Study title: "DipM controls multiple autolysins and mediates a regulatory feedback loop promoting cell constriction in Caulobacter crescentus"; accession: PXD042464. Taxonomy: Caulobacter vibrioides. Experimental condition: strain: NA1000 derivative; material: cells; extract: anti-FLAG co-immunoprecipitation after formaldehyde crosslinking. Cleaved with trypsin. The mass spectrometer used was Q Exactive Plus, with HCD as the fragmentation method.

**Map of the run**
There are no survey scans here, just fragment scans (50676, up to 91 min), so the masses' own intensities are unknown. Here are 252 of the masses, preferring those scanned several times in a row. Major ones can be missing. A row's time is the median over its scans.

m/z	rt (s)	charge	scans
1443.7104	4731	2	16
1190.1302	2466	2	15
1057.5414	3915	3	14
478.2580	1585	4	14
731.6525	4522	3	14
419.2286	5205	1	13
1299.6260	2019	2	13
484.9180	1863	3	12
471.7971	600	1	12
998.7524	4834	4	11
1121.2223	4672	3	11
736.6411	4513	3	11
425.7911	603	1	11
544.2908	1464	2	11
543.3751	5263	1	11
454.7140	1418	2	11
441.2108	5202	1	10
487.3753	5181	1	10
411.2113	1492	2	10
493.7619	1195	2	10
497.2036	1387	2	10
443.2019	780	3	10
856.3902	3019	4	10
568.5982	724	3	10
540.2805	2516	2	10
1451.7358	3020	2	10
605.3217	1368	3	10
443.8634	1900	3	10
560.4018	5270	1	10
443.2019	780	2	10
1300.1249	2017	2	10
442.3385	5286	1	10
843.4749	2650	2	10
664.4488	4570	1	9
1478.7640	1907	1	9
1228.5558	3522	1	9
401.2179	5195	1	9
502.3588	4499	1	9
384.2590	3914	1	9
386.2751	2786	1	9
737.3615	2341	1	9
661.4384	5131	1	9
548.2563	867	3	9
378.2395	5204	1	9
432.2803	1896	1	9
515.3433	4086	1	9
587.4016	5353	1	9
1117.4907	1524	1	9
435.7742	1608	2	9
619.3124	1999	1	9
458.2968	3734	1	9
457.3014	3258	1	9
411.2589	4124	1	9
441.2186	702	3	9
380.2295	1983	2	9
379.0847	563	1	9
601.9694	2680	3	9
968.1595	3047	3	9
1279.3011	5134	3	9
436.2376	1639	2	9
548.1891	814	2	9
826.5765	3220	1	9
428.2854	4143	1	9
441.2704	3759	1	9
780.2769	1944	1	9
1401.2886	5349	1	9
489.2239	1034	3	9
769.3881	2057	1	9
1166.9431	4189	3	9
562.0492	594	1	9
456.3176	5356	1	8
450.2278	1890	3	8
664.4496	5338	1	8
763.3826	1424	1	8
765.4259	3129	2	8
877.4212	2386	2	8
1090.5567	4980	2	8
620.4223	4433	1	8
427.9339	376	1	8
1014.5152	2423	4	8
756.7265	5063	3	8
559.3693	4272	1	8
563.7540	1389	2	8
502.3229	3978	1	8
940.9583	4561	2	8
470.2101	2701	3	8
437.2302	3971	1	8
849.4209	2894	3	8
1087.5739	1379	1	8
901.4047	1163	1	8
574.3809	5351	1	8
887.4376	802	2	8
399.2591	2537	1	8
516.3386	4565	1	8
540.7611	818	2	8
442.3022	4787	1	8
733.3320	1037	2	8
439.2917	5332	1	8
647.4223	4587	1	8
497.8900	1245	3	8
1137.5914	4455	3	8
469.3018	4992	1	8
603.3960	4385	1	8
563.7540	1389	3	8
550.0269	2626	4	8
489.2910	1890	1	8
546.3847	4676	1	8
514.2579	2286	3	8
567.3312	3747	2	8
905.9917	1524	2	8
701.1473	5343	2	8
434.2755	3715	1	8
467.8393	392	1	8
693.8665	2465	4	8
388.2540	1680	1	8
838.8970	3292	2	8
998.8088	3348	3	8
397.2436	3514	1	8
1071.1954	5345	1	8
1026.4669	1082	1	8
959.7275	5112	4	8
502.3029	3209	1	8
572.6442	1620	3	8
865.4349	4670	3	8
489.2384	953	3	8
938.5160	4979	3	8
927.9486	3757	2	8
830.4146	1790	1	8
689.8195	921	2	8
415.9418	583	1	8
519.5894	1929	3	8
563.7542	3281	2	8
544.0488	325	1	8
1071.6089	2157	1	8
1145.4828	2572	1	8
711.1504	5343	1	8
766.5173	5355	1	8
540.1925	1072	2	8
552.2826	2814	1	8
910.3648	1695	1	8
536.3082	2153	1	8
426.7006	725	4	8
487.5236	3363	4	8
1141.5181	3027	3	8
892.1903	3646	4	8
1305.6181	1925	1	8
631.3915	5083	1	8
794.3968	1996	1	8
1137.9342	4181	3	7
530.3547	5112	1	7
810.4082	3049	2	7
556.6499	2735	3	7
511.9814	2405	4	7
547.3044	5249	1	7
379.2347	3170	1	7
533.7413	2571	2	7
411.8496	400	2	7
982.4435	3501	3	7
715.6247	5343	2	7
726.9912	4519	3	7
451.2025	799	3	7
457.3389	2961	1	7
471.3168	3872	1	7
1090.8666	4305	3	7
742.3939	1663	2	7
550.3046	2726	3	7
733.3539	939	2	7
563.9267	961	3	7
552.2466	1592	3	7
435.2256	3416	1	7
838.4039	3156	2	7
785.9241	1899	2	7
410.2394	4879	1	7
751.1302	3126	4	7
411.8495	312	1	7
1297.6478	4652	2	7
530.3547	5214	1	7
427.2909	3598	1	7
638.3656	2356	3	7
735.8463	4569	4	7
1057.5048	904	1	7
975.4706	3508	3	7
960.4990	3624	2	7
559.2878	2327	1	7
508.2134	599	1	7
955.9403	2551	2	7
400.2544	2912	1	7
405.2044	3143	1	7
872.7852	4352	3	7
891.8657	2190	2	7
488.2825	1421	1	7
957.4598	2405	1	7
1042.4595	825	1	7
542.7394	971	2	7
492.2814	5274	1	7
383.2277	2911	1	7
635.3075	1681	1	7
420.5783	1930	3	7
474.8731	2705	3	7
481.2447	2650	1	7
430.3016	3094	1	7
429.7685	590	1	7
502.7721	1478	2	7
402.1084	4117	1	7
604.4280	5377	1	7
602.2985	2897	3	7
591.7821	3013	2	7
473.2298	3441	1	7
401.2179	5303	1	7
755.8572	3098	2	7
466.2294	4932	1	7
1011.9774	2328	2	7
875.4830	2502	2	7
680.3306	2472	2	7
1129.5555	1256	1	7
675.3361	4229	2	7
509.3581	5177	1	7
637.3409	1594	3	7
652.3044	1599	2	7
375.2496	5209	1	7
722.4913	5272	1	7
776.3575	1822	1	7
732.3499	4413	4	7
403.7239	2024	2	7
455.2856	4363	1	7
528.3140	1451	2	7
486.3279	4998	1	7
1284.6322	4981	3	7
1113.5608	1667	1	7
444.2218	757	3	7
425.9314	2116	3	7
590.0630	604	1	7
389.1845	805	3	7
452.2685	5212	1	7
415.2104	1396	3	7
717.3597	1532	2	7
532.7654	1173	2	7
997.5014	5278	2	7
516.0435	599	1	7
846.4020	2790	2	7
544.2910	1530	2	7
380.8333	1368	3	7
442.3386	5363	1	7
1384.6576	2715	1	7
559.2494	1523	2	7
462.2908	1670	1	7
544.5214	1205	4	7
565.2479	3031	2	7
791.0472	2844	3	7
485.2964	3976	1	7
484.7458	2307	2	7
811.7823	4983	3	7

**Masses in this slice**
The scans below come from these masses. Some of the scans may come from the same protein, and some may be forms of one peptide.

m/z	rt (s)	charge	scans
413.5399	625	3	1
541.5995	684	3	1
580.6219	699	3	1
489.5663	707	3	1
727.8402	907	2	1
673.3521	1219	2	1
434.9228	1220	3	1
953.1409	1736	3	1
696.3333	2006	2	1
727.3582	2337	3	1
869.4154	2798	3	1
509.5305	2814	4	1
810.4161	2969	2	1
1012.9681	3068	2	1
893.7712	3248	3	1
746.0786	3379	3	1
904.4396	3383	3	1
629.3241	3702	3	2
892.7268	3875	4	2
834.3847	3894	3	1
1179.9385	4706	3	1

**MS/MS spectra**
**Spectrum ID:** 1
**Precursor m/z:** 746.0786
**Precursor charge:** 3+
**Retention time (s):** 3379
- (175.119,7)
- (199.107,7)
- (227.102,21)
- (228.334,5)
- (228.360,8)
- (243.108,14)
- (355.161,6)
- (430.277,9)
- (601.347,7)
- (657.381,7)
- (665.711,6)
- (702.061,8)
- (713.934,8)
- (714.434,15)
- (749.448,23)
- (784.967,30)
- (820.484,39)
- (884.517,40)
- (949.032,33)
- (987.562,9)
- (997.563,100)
Call: GGQPEQAAAILGRPFAIEGVVR
Match confidence: 0.99
Fragment annotation: y19^2+ (997.563), y17^2+ (884.517), y16^2+ (820.484), y18^2+ (949.032), y15^2+ (784.967), y14^2+ (749.448), internal PE (227.102), b3 (243.108), y4 (430.277), y9 (987.562), y13^2+ (713.934), internal PE-CO (199.107), y1 (175.119), y12^2+ (657.381), internal QPE (355.161)

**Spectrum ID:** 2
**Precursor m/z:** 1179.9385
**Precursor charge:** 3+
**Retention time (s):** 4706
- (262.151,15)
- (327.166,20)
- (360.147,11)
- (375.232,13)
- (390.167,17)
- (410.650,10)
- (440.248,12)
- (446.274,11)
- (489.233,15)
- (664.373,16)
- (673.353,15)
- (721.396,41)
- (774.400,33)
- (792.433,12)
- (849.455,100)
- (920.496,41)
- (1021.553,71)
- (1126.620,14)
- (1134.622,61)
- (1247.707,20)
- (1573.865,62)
Call: LAPEYVTPGVVYLC[Carbamidomethyl]SDEAPTGAILTAGAGAFALSR
Match confidence: 0.90
Fragment annotation: y9 (849.455), y17 (1573.865), y12 (1134.622), y10 (920.496), y7 (721.396), b7 (774.400), internal APTG (327.166), y13 (1247.707), internal PEY (390.167), y6 (664.373), b6 (673.353), internal PEYV (489.233), y2 (262.151), b11 (1126.620), y3 (375.232), internal PTGAI (440.248), y8 (792.433), y4 (446.274)

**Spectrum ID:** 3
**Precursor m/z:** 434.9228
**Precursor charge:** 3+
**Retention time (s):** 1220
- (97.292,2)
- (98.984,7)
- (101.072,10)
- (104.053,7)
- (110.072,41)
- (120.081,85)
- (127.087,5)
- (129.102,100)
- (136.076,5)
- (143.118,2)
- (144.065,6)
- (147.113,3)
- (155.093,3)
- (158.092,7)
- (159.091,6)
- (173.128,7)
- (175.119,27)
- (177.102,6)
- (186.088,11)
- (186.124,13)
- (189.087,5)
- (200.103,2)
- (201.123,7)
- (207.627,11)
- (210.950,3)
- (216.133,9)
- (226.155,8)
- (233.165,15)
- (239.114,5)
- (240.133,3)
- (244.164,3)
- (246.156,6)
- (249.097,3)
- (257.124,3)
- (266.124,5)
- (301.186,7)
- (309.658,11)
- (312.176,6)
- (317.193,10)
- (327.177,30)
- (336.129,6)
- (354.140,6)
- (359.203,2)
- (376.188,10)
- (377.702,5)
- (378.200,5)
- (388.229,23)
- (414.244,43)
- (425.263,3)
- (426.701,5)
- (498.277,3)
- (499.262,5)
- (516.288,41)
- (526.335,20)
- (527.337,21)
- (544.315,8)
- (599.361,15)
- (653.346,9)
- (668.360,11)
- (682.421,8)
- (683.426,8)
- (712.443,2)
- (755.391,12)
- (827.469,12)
Call: SKFIDIGKPAAR
Match confidence: 0.98
Fragment annotation: immonium F (120.081), y4 (414.244), y1 (175.119), y6 (599.361), y8 (827.469), y4^2+ (207.627), y3 (317.193), internal FID (376.188), b2 (216.133), y10^2+ (544.315), y1-NH3 (158.092), y2 (246.156), internal PAA (240.133), y7 (712.443)

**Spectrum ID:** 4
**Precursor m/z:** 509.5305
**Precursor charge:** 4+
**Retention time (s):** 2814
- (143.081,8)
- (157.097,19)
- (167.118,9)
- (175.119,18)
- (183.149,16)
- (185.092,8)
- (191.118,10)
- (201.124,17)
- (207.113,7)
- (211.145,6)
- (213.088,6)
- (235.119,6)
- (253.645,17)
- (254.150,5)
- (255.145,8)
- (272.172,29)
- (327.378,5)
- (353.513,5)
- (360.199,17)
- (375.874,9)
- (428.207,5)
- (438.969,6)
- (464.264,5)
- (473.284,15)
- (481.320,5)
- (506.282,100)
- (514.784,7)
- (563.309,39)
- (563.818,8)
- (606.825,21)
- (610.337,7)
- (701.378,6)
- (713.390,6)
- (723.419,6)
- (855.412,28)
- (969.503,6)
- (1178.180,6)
Call: AALTDKTPLGVISFDPHPR
Match confidence: 0.90
Fragment annotation: y4 (506.282), y2 (272.172), y7 (855.412), internal GV (157.097), y1 (175.119), y4^2+ (253.645), internal IS (201.124), internal PL-CO (183.149), y2-NH3 (255.145), internal DP-CO (185.092), b2 (143.081), y11-H2O^2+ (610.337), b7 (701.378), internal PH (235.119), internal PL (211.145), internal DP (213.088), y7^2+ (428.207)

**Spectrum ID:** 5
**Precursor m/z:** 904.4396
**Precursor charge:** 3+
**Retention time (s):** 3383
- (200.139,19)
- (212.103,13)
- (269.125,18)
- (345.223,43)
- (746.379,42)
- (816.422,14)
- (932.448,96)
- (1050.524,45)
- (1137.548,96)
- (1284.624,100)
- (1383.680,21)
Call: KDQFQVADPNGQVFSSFDNEIGLR
Match confidence: 0.90
Fragment annotation: y11 (1284.624), b8 (932.448), y10 (1137.548), y9 (1050.524), y3 (345.223), b6 (746.379), y12 (1383.680), internal PNG (269.125), y7 (816.422), internal PN (212.103)

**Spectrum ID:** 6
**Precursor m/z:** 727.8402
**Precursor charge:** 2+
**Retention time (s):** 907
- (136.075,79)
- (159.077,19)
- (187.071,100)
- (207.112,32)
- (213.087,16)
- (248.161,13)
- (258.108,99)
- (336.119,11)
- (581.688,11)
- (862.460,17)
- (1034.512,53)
Call: DAAYGDGTANTAVTK
Match confidence: 0.90
Fragment annotation: b2 (187.071), b3 (258.108), immonium Y (136.075), y11 (1034.512), a2 (159.077), y9 (862.460), y2 (248.161), internal YGD (336.119)

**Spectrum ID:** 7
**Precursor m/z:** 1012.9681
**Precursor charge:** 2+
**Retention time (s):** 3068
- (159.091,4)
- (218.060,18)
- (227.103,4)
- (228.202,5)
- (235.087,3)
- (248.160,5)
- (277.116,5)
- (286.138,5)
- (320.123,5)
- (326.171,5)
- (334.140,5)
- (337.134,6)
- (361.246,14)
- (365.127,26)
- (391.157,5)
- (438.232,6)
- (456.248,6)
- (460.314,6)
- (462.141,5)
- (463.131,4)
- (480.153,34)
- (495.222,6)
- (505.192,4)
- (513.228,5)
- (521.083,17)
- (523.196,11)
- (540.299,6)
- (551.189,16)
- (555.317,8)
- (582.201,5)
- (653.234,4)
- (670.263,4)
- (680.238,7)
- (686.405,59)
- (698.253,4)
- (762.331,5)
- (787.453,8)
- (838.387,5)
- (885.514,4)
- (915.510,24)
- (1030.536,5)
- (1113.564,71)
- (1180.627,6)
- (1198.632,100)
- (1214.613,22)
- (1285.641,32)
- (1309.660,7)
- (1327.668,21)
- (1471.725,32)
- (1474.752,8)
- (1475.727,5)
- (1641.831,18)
Call: C[Carbamidomethyl]GFDAFEPADGATPEVLTK
Match confidence: 0.99
Fragment annotation: y12 (1198.632), y6 (686.405), b4 (480.153), b3 (365.127), y9 (915.510), y13 (1327.668), b2 (218.060), b5 (551.189), y3 (361.246), a5 (523.196), y7 (787.453), y13-H2O (1309.660), internal PEVLT (540.299), a3 (337.134), y4 (460.314), y12-H2O (1180.627), internal PADGAT (513.228), internal PEV (326.171), y2 (248.160), b4-H2O (462.141), internal FE (277.116), internal GFDA (391.157), y10 (1030.536), internal FDA (334.140), internal GFD (320.123), b6 (698.253), a6 (670.263), internal EP (227.103)

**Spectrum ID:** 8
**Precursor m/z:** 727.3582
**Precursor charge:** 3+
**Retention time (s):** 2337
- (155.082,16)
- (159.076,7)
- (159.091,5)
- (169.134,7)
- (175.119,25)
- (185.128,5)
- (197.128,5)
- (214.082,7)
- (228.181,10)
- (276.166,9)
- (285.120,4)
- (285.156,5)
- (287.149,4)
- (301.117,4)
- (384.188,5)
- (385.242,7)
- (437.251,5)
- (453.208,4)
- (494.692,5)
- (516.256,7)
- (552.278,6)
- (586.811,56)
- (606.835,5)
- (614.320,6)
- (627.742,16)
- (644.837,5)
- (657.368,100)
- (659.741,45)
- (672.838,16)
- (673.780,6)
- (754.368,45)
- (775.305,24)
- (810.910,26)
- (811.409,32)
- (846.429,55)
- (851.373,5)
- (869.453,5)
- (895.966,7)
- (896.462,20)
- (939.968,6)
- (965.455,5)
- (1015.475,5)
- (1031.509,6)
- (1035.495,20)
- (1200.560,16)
Call: ASSGSVAIYGDFRPDPGAVASR
Match confidence: 0.90
Fragment annotation: y7 (657.368), y11^2+ (586.811), y16^2+ (846.429), y14^2+ (754.368), y15^2+ isotope (811.409), y15^2+ (810.910), y1 (175.119), internal PG (155.082), y13^2+ (672.838), y17^2+ (895.966), b2 (159.076), internal DFRP (516.256), y9 (869.453), internal AI (185.128), b4-H2O (285.120)

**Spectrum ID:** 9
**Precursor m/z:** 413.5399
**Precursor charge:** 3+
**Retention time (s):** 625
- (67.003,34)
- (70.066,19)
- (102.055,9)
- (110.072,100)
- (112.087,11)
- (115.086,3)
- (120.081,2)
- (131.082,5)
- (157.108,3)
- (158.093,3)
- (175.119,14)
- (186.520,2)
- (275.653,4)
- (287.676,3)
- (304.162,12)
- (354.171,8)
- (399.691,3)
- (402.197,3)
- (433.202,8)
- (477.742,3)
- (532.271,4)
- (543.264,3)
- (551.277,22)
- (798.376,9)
Call: HFRHEVEER
Match confidence: 0.99
Fragment annotation: immonium H (110.072), y8^2+ (551.277), y1 (175.119), y2 (304.162), immonium R-NH3 (112.087), y6 (798.376), immonium E (102.055), y3 (433.202), b5^2+ (354.171), y4 (532.271), y6^2+ (399.691), y7^2+ (477.742), y1-NH3 (158.093), y1-H2O (157.108), immonium F (120.081)

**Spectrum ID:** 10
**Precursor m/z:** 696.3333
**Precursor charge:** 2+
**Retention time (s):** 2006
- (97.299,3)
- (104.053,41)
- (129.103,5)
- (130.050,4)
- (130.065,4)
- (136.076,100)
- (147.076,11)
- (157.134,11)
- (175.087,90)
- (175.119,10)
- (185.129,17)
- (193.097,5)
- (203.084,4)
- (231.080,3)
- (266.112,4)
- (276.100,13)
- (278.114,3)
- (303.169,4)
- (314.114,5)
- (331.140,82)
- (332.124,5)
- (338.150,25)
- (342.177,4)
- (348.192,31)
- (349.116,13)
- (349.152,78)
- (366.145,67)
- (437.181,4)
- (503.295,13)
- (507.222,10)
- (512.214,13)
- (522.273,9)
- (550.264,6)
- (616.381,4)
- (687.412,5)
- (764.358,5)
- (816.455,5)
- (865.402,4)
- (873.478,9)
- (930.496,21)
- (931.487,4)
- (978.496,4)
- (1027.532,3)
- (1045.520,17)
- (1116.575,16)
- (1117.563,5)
Call: SGMADGGEALSGLAR
Match confidence: 0.99
Fragment annotation: immonium M (104.053), y10 (930.496), y11 (1045.520), y12 (1116.575), b3 (276.100), y5 (503.295), y1 (175.119), y9 (873.478), y7 (687.412), y8 (816.455), y6 (616.381)

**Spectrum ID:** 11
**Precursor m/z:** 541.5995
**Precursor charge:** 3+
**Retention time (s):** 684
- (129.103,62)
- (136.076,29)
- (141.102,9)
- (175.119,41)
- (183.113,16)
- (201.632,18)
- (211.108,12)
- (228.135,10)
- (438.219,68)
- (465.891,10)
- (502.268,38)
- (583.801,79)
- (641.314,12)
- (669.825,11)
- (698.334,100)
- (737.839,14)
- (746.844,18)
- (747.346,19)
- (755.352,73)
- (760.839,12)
Call: LNGGDYKGAESEARR
Match confidence: 0.99
Fragment annotation: y13^2+ (698.334), y10^2+ (583.801), y14^2+ (755.352), y8^2+ (438.219), y1 (175.119), y9^2+ (502.268), immonium Y (136.076), y14-NH3^2+ isotope (747.346), y14-NH3^2+ (746.844), y3^2+ (201.632), y11^2+ (641.314), b2-NH3 (211.108), y12^2+ (669.825), y13^3+ (465.891), b2 (228.135)

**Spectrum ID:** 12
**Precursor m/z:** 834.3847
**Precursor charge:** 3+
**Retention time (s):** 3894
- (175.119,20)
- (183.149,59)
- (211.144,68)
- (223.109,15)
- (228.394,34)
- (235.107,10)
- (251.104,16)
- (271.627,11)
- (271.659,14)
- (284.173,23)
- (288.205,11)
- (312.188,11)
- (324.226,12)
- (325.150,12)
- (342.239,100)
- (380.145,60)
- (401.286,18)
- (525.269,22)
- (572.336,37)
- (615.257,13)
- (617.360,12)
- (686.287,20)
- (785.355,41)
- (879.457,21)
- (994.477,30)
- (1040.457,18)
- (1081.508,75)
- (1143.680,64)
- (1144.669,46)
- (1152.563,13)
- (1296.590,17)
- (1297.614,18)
Call: AYEHNAVWSFGSASDDFSELLR
Match confidence: 0.99
Fragment annotation: y9 (1081.508), b7 (785.355), y8 (994.477), y7 (879.457), b6 (686.287), y1 (175.119), y3 (401.286), b9-H2O (1040.457), y12 (1296.590), b4^2+ (251.104), b5 (615.257), y10 (1152.563), y5 (617.360), y2 (288.205), b2 (235.107)

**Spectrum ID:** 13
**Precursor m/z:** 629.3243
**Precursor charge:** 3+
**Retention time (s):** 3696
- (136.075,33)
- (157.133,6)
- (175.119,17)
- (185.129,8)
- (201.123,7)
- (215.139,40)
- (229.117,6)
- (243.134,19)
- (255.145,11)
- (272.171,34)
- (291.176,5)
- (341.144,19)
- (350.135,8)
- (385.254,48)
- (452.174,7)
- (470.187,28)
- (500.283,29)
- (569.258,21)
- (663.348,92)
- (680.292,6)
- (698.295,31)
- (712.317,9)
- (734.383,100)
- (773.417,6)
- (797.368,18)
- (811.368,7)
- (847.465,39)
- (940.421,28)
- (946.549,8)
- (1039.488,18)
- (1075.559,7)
Call: IEPDQEVEVLAYDLPR
Match confidence: 0.99
Fragment annotation: y6 (734.383), y5 (663.348), y3 (385.254), a2 (215.139), y7 (847.465), y2 (272.171), immonium Y (136.075), internal PDQEVE (698.295), y4 (500.283), internal EPDQ (470.187), b8 (940.421), internal PDQEV (569.258), b2 (243.134), internal PDQ (341.144), b9 (1039.488), y1 (175.119), y2-NH3 (255.145), b6 (712.317), y8 (946.549), internal LA (185.129), internal AYD (350.135), internal EV-CO (201.123), b7 (811.368), y9 (1075.559), internal EV (229.117), internal LA-CO (157.133)

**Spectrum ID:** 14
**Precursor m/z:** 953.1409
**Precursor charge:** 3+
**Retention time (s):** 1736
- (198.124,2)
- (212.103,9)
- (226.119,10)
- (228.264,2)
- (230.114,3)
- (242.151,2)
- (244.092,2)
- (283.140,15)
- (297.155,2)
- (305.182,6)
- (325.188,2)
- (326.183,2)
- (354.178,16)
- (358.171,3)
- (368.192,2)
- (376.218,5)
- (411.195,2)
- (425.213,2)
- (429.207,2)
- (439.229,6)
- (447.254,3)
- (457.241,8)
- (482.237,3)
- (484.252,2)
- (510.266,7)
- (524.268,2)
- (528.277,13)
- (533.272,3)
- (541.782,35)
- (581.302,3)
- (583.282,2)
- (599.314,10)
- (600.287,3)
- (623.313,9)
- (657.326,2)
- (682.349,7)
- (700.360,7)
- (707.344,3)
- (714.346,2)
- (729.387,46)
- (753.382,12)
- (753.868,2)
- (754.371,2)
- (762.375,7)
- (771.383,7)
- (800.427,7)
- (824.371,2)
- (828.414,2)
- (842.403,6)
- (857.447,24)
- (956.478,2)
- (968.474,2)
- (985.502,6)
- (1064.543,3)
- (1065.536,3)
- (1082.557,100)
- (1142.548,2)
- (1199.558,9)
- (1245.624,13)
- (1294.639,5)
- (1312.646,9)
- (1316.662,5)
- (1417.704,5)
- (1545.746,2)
Call: AVGSAAAATAGQDQIQTAYPQGAPGQAASAK
Match confidence: 0.99
Fragment annotation: y12 (1082.557), y8 (729.387), y12^2+ (541.782), y10 (857.447), internal PQGA (354.178), internal PQG (283.140), y13 (1245.624), b7 (528.277), b10-H2O (753.382), b8 (599.314), internal PQ (226.119), internal QT-H2O (212.103), y13^2+ (623.313), b15 (1312.646), b14 (1199.558), b6 (457.241), b9-H2O (682.349), b9 (700.360), y9 (800.427), b7-H2O (510.266), y3 (305.182), b6-H2O (439.229), y11 (985.502), y4 (376.218), y14 (1316.662), y15 (1417.704), b15-H2O (1294.639), y12-NH3 (1065.536), y12-NH3^2+ (533.272), internal TAGQ (358.171), b8-H2O (581.302), y12-H2O (1064.543), internal QT (230.114), y5 (447.254), y11-H2O^2+ (484.252), b12 (956.478), internal PGQAA (425.213), y11-NH3 (968.474), b4-H2O (297.155), internal QD (244.092), internal QI (242.151), b11 (828.414), internal PQ-CO (198.124), b5-H2O (368.192)

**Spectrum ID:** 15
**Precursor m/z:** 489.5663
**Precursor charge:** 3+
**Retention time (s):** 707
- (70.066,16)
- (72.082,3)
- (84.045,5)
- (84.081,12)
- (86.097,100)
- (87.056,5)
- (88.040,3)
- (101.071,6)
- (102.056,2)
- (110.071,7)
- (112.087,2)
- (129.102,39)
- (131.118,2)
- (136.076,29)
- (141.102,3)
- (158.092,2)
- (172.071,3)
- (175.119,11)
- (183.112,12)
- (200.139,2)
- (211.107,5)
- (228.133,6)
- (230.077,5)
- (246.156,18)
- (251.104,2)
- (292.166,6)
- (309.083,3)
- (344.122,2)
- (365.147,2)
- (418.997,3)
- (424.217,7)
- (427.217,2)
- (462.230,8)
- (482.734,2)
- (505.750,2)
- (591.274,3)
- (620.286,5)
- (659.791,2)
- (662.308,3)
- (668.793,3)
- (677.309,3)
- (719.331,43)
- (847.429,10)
Compared with scan 11, the neutral mass is about 156.10 Da lighter. Recurring here: that scan's b2 and y1. Shifted by that mass, divided by the ion's charge: that scan's y9^2+ to 424.217 (y8^2+ here), y10^2+ to 505.750 (y9^2+ here), y13^2+ to 620.286 (y12^2+ here), y14^2+ to 677.309 (y13^2+ here).
Call: LNGGDYKGAESEAR
Match confidence: 0.99
Fragment annotation: immonium L/I (86.097), y7 (719.331), immonium Y (136.076), y2 (246.156), immonium K-NH3 (84.081), y1 (175.119), y8 (847.429), y4 (462.230), y8^2+ (424.217), b2 (228.133), internal YK (292.166), internal GGD (230.077), immonium E-H2O (84.045), y12^2+ (620.286), immonium N (87.056), b2-NH3 (211.107), y5 (591.274), y6 (662.308), y13^2+ (677.309), immonium D (88.040), y13-NH3^2+ (668.793), internal NG (172.071), y9^2+ (505.750), immonium E (102.056), immonium R-NH3 (112.087), internal NGGD (344.122), y1-NH3 (158.092), a2 (200.139)

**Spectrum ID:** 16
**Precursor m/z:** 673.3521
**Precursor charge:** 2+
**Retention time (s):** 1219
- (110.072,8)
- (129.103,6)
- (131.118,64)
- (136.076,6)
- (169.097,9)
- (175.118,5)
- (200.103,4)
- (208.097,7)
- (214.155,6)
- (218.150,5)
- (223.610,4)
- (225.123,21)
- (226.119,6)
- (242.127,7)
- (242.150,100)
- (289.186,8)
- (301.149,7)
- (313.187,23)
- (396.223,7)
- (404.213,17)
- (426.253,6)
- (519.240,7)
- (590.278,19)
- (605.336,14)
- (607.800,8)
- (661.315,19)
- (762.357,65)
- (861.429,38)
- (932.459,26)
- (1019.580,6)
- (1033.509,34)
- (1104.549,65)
Call: LQATAVTAADDAAK
Match confidence: 0.99
Fragment annotation: b2 (242.150), y8 (762.357), y12 (1104.549), y9 (861.429), y11 (1033.509), y10 (932.459), b3 (313.187), b2-NH3 (225.123), y7 (661.315), y6 (590.278), y4 (404.213), y13-H2O^2+ (607.800), y3 (289.186), y5 (519.240), internal QAT (301.149), b4-H2O (396.223), a2 (214.155), y1-H2O (129.103), y2 (218.150), internal QA (200.103)

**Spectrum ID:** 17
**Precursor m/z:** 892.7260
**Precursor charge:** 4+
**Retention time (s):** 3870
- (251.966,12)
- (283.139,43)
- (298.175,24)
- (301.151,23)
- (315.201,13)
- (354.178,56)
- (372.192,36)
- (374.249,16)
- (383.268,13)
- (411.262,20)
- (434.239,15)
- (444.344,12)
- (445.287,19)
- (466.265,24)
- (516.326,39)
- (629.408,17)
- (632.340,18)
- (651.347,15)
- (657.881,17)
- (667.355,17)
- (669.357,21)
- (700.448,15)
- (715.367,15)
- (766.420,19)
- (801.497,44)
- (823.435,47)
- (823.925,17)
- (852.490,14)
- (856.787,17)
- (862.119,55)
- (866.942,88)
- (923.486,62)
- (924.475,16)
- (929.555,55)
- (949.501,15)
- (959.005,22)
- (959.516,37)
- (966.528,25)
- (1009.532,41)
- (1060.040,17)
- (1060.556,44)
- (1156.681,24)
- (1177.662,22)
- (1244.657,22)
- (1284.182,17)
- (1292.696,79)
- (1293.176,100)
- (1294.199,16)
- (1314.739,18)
Call: no confident match

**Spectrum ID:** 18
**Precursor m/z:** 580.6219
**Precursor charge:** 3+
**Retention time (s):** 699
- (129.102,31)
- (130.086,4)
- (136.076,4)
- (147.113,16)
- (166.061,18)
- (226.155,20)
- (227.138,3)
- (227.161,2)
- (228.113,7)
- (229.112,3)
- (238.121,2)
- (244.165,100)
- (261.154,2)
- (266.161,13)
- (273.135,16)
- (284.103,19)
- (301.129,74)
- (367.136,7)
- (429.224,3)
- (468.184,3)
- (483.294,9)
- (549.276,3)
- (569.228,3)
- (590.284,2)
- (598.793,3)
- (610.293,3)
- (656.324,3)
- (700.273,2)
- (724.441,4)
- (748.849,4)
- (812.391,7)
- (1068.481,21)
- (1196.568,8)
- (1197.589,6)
Call: YHKPTGLMTTHNDPK
Match confidence: 0.90
Fragment annotation: y2 (244.165), b2 (301.129), y1-H2O (129.102), y2-H2O (226.155), a2 (273.135), y1 (147.113), internal HK (266.161), y11-H2O (1196.568), internal HND (367.136), y7 (812.391), y4-H2O^2+ (228.113), immonium Y (136.076), y1-NH3 (130.086), b13^2+ (748.849), internal THND (468.184), y12^2+ (656.324), y11-H2O^2+ (598.793), b3 (429.224), y2-NH3 (227.138), y5 (610.293)

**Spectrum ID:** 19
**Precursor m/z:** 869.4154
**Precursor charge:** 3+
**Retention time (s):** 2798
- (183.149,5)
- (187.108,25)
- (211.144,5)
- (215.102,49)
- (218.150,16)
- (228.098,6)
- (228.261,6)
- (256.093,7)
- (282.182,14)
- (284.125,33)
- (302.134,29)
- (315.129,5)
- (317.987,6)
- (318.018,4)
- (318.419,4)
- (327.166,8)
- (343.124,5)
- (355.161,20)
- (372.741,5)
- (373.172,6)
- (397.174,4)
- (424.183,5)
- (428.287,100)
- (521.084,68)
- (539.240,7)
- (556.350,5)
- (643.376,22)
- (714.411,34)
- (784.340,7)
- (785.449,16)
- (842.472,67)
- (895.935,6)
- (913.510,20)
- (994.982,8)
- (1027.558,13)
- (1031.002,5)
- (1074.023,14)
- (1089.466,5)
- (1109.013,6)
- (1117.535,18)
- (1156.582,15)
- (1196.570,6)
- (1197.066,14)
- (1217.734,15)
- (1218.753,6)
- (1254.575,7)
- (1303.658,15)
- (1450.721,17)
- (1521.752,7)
Call: VDSASSAAQMHAFFENAGAASQPLAK
Match confidence: 0.99
Fragment annotation: y4 (428.287), y9 (842.472), b2 (215.102), y7 (714.411), b3-H2O (284.125), b3 (302.134), a2 (187.108), y6 (643.376), b4-H2O (355.161), y10 (913.510), y22^2+ (1117.535), y14 (1450.721), y2 (218.150), y8 (785.449), y13 (1303.658), y12 (1156.582), y24^2+ isotope (1197.066), y21^2+ (1074.023), internal PLA (282.182), y11 (1027.558), y19^2+ (994.982), y15 (1521.752), b4 (373.172), y22-NH3^2+ (1109.013), y24^2+ (1196.570), y5 (556.350), internal ENA (315.129), internal PL-CO (183.149), internal PL (211.144), internal FFE (424.183)

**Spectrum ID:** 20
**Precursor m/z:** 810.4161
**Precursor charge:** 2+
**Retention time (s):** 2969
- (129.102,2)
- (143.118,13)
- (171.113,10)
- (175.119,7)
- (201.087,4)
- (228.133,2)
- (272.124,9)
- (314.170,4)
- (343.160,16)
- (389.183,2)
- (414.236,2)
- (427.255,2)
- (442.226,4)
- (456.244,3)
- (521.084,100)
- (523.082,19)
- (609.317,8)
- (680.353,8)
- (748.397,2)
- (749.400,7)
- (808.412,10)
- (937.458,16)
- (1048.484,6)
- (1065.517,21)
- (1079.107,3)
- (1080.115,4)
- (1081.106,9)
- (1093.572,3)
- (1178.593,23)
Call: AVGDVLQEQAGFMVR
Match confidence: 0.99
Fragment annotation: y10 (1178.593), y9 (1065.517), y8 (937.458), b4 (343.160), a2 (143.118), y7 (808.412), b2 (171.113), internal VGD (272.124), y5 (609.317), y6 (680.353), y1 (175.119), y9-NH3 (1048.484), b5 (442.226), internal DVLQ (456.244), a5 (414.236), b3 (228.133)

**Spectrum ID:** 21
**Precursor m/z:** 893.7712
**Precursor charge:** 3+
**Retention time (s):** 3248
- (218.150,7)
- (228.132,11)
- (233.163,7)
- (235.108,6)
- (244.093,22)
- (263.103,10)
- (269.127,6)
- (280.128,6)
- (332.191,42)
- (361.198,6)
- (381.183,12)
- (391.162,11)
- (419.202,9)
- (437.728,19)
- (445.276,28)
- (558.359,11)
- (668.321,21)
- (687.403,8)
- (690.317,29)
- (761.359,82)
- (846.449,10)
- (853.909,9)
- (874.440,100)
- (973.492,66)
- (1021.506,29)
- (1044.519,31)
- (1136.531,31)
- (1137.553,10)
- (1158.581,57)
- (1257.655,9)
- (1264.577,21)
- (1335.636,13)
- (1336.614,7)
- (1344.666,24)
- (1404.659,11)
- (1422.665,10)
Call: RFDEAAAIFDQASVNAGNDELLNAK
Match confidence: 0.99
Fragment annotation: b8 (874.440), b7 (761.359), y9 (973.492), y11 (1158.581), y3 (332.191), y10 (1044.519), b10 (1136.531), b9 (1021.506), b6 (690.317), y4 (445.276), y13 (1344.666), internal DQ (244.093), b11 (1264.577), b12^2+ (668.321), b8^2+ (437.728), b12 (1335.636), b7^2+ (381.183), b13-H2O (1404.659), y5 (558.359), internal FDQ (391.162), internal LN (228.132), b13 (1422.665), a8 (846.449), internal FD (263.103), b16^2+ (853.909), b3 (419.202), y12 (1257.655), y6 (687.403), y2 (218.150), internal FD-CO (235.108)

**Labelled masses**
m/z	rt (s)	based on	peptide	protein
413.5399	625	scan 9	HFRHEVEER	nuoF
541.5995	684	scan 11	LNGGDYKGAESEARR	Tetratricopeptide repeat family protein (A0A0H3C7F7)
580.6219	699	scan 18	YHKPTGLMTTHNDPK	Pseudouridine synthase (A0A0H3C6A3)
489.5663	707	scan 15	LNGGDYKGAESEAR	Tetratricopeptide repeat family protein (A0A0H3C7F7)
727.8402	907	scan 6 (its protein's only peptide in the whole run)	DAAYGDGTANTAVTK	Alpha-N-acetylglucosaminidase (A0A0H3C518) (rests on one peptide)
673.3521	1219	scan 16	LQATAVTAADDAAK	ABC transporter permease (A0A0H3C8G6)
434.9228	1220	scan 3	SKFIDIGKPAAR	Pseudouridine synthase (A0A0H3C6A3)
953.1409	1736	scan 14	AVGSAAAATAGQDQIQTAYPQGAPGQAASAK	Tetratricopeptide repeat family protein (A0A0H3C7F7)
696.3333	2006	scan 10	SGMADGGEALSGLAR	Tetratricopeptide repeat family protein (A0A0H3C7F7)
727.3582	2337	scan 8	ASSGSVAIYGDFRPDPGAVASR	Tetratricopeptide repeat family protein (A0A0H3C7F7)
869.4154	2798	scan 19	VDSASSAAQMHAFFENAGAASQPLAK	Tetratricopeptide repeat family protein (A0A0H3C7F7)
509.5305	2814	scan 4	AALTDKTPLGVISFDPHPR	Riboflavin biosynthesis protein (A0A0H3C659)
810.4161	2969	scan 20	AVGDVLQEQAGFMVR	Oxidoreductase (A0A0H3C6N8)
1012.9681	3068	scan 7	C[Carbamidomethyl]GFDAFEPADGATPEVLTK	Oxidoreductase (A0A0H3C6N8)
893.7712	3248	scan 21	RFDEAAAIFDQASVNAGNDELLNAK	Tetratricopeptide repeat family protein (A0A0H3C7F7)
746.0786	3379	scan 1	GGQPEQAAAILGRPFAIEGVVR	Riboflavin biosynthesis protein (A0A0H3C659)
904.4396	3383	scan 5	KDQFQVADPNGQVFSSFDNEIGLR	OAR protein (A0A0H3C6X0)
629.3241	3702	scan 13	IEPDQEVEVLAYDLPR	Oxidoreductase (A0A0H3C6N8)
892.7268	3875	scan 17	unknown	-
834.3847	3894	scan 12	AYEHNAVWSFGSASDDFSELLR	Tetratricopeptide repeat family protein (A0A0H3C7F7)
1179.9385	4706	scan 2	LAPEYVTPGVVYLC[Carbamidomethyl]SDEAPTGAILTAGAGAFALSR	Short-chain alcohol dehydrogenase (A0A0H3C9R0)

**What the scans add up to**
- Scans 1 and 4: 2 peptides of Riboflavin biosynthesis protein (CCNA_00740, A0A0H3C659). These scans cover residues 43-61 and 177-198 of its 313 residues.
- Scans 3 and 18: 2 peptides of Pseudouridine synthase (CCNA_00230, A0A0H3C6A3). These scans cover residues 90-104 and 362-373 of its 412 residues.
- Scans 7, 13 and 20: 3 peptides of Oxidoreductase (CCNA_01178, A0A0H3C6N8). These scans cover residues 60-75 and 110-143 of its 168 residues.
- Scans 8, 10, 11, 12, 14, 15, 19 and 21: 8 peptides of Tetratricopeptide repeat family protein (CCNA_00637, A0A0H3C7F7). These scans cover residues 172-202, 210-231, 260-284, 404-418, 760-781, 913-927 and 944-969 of its 1004 residues.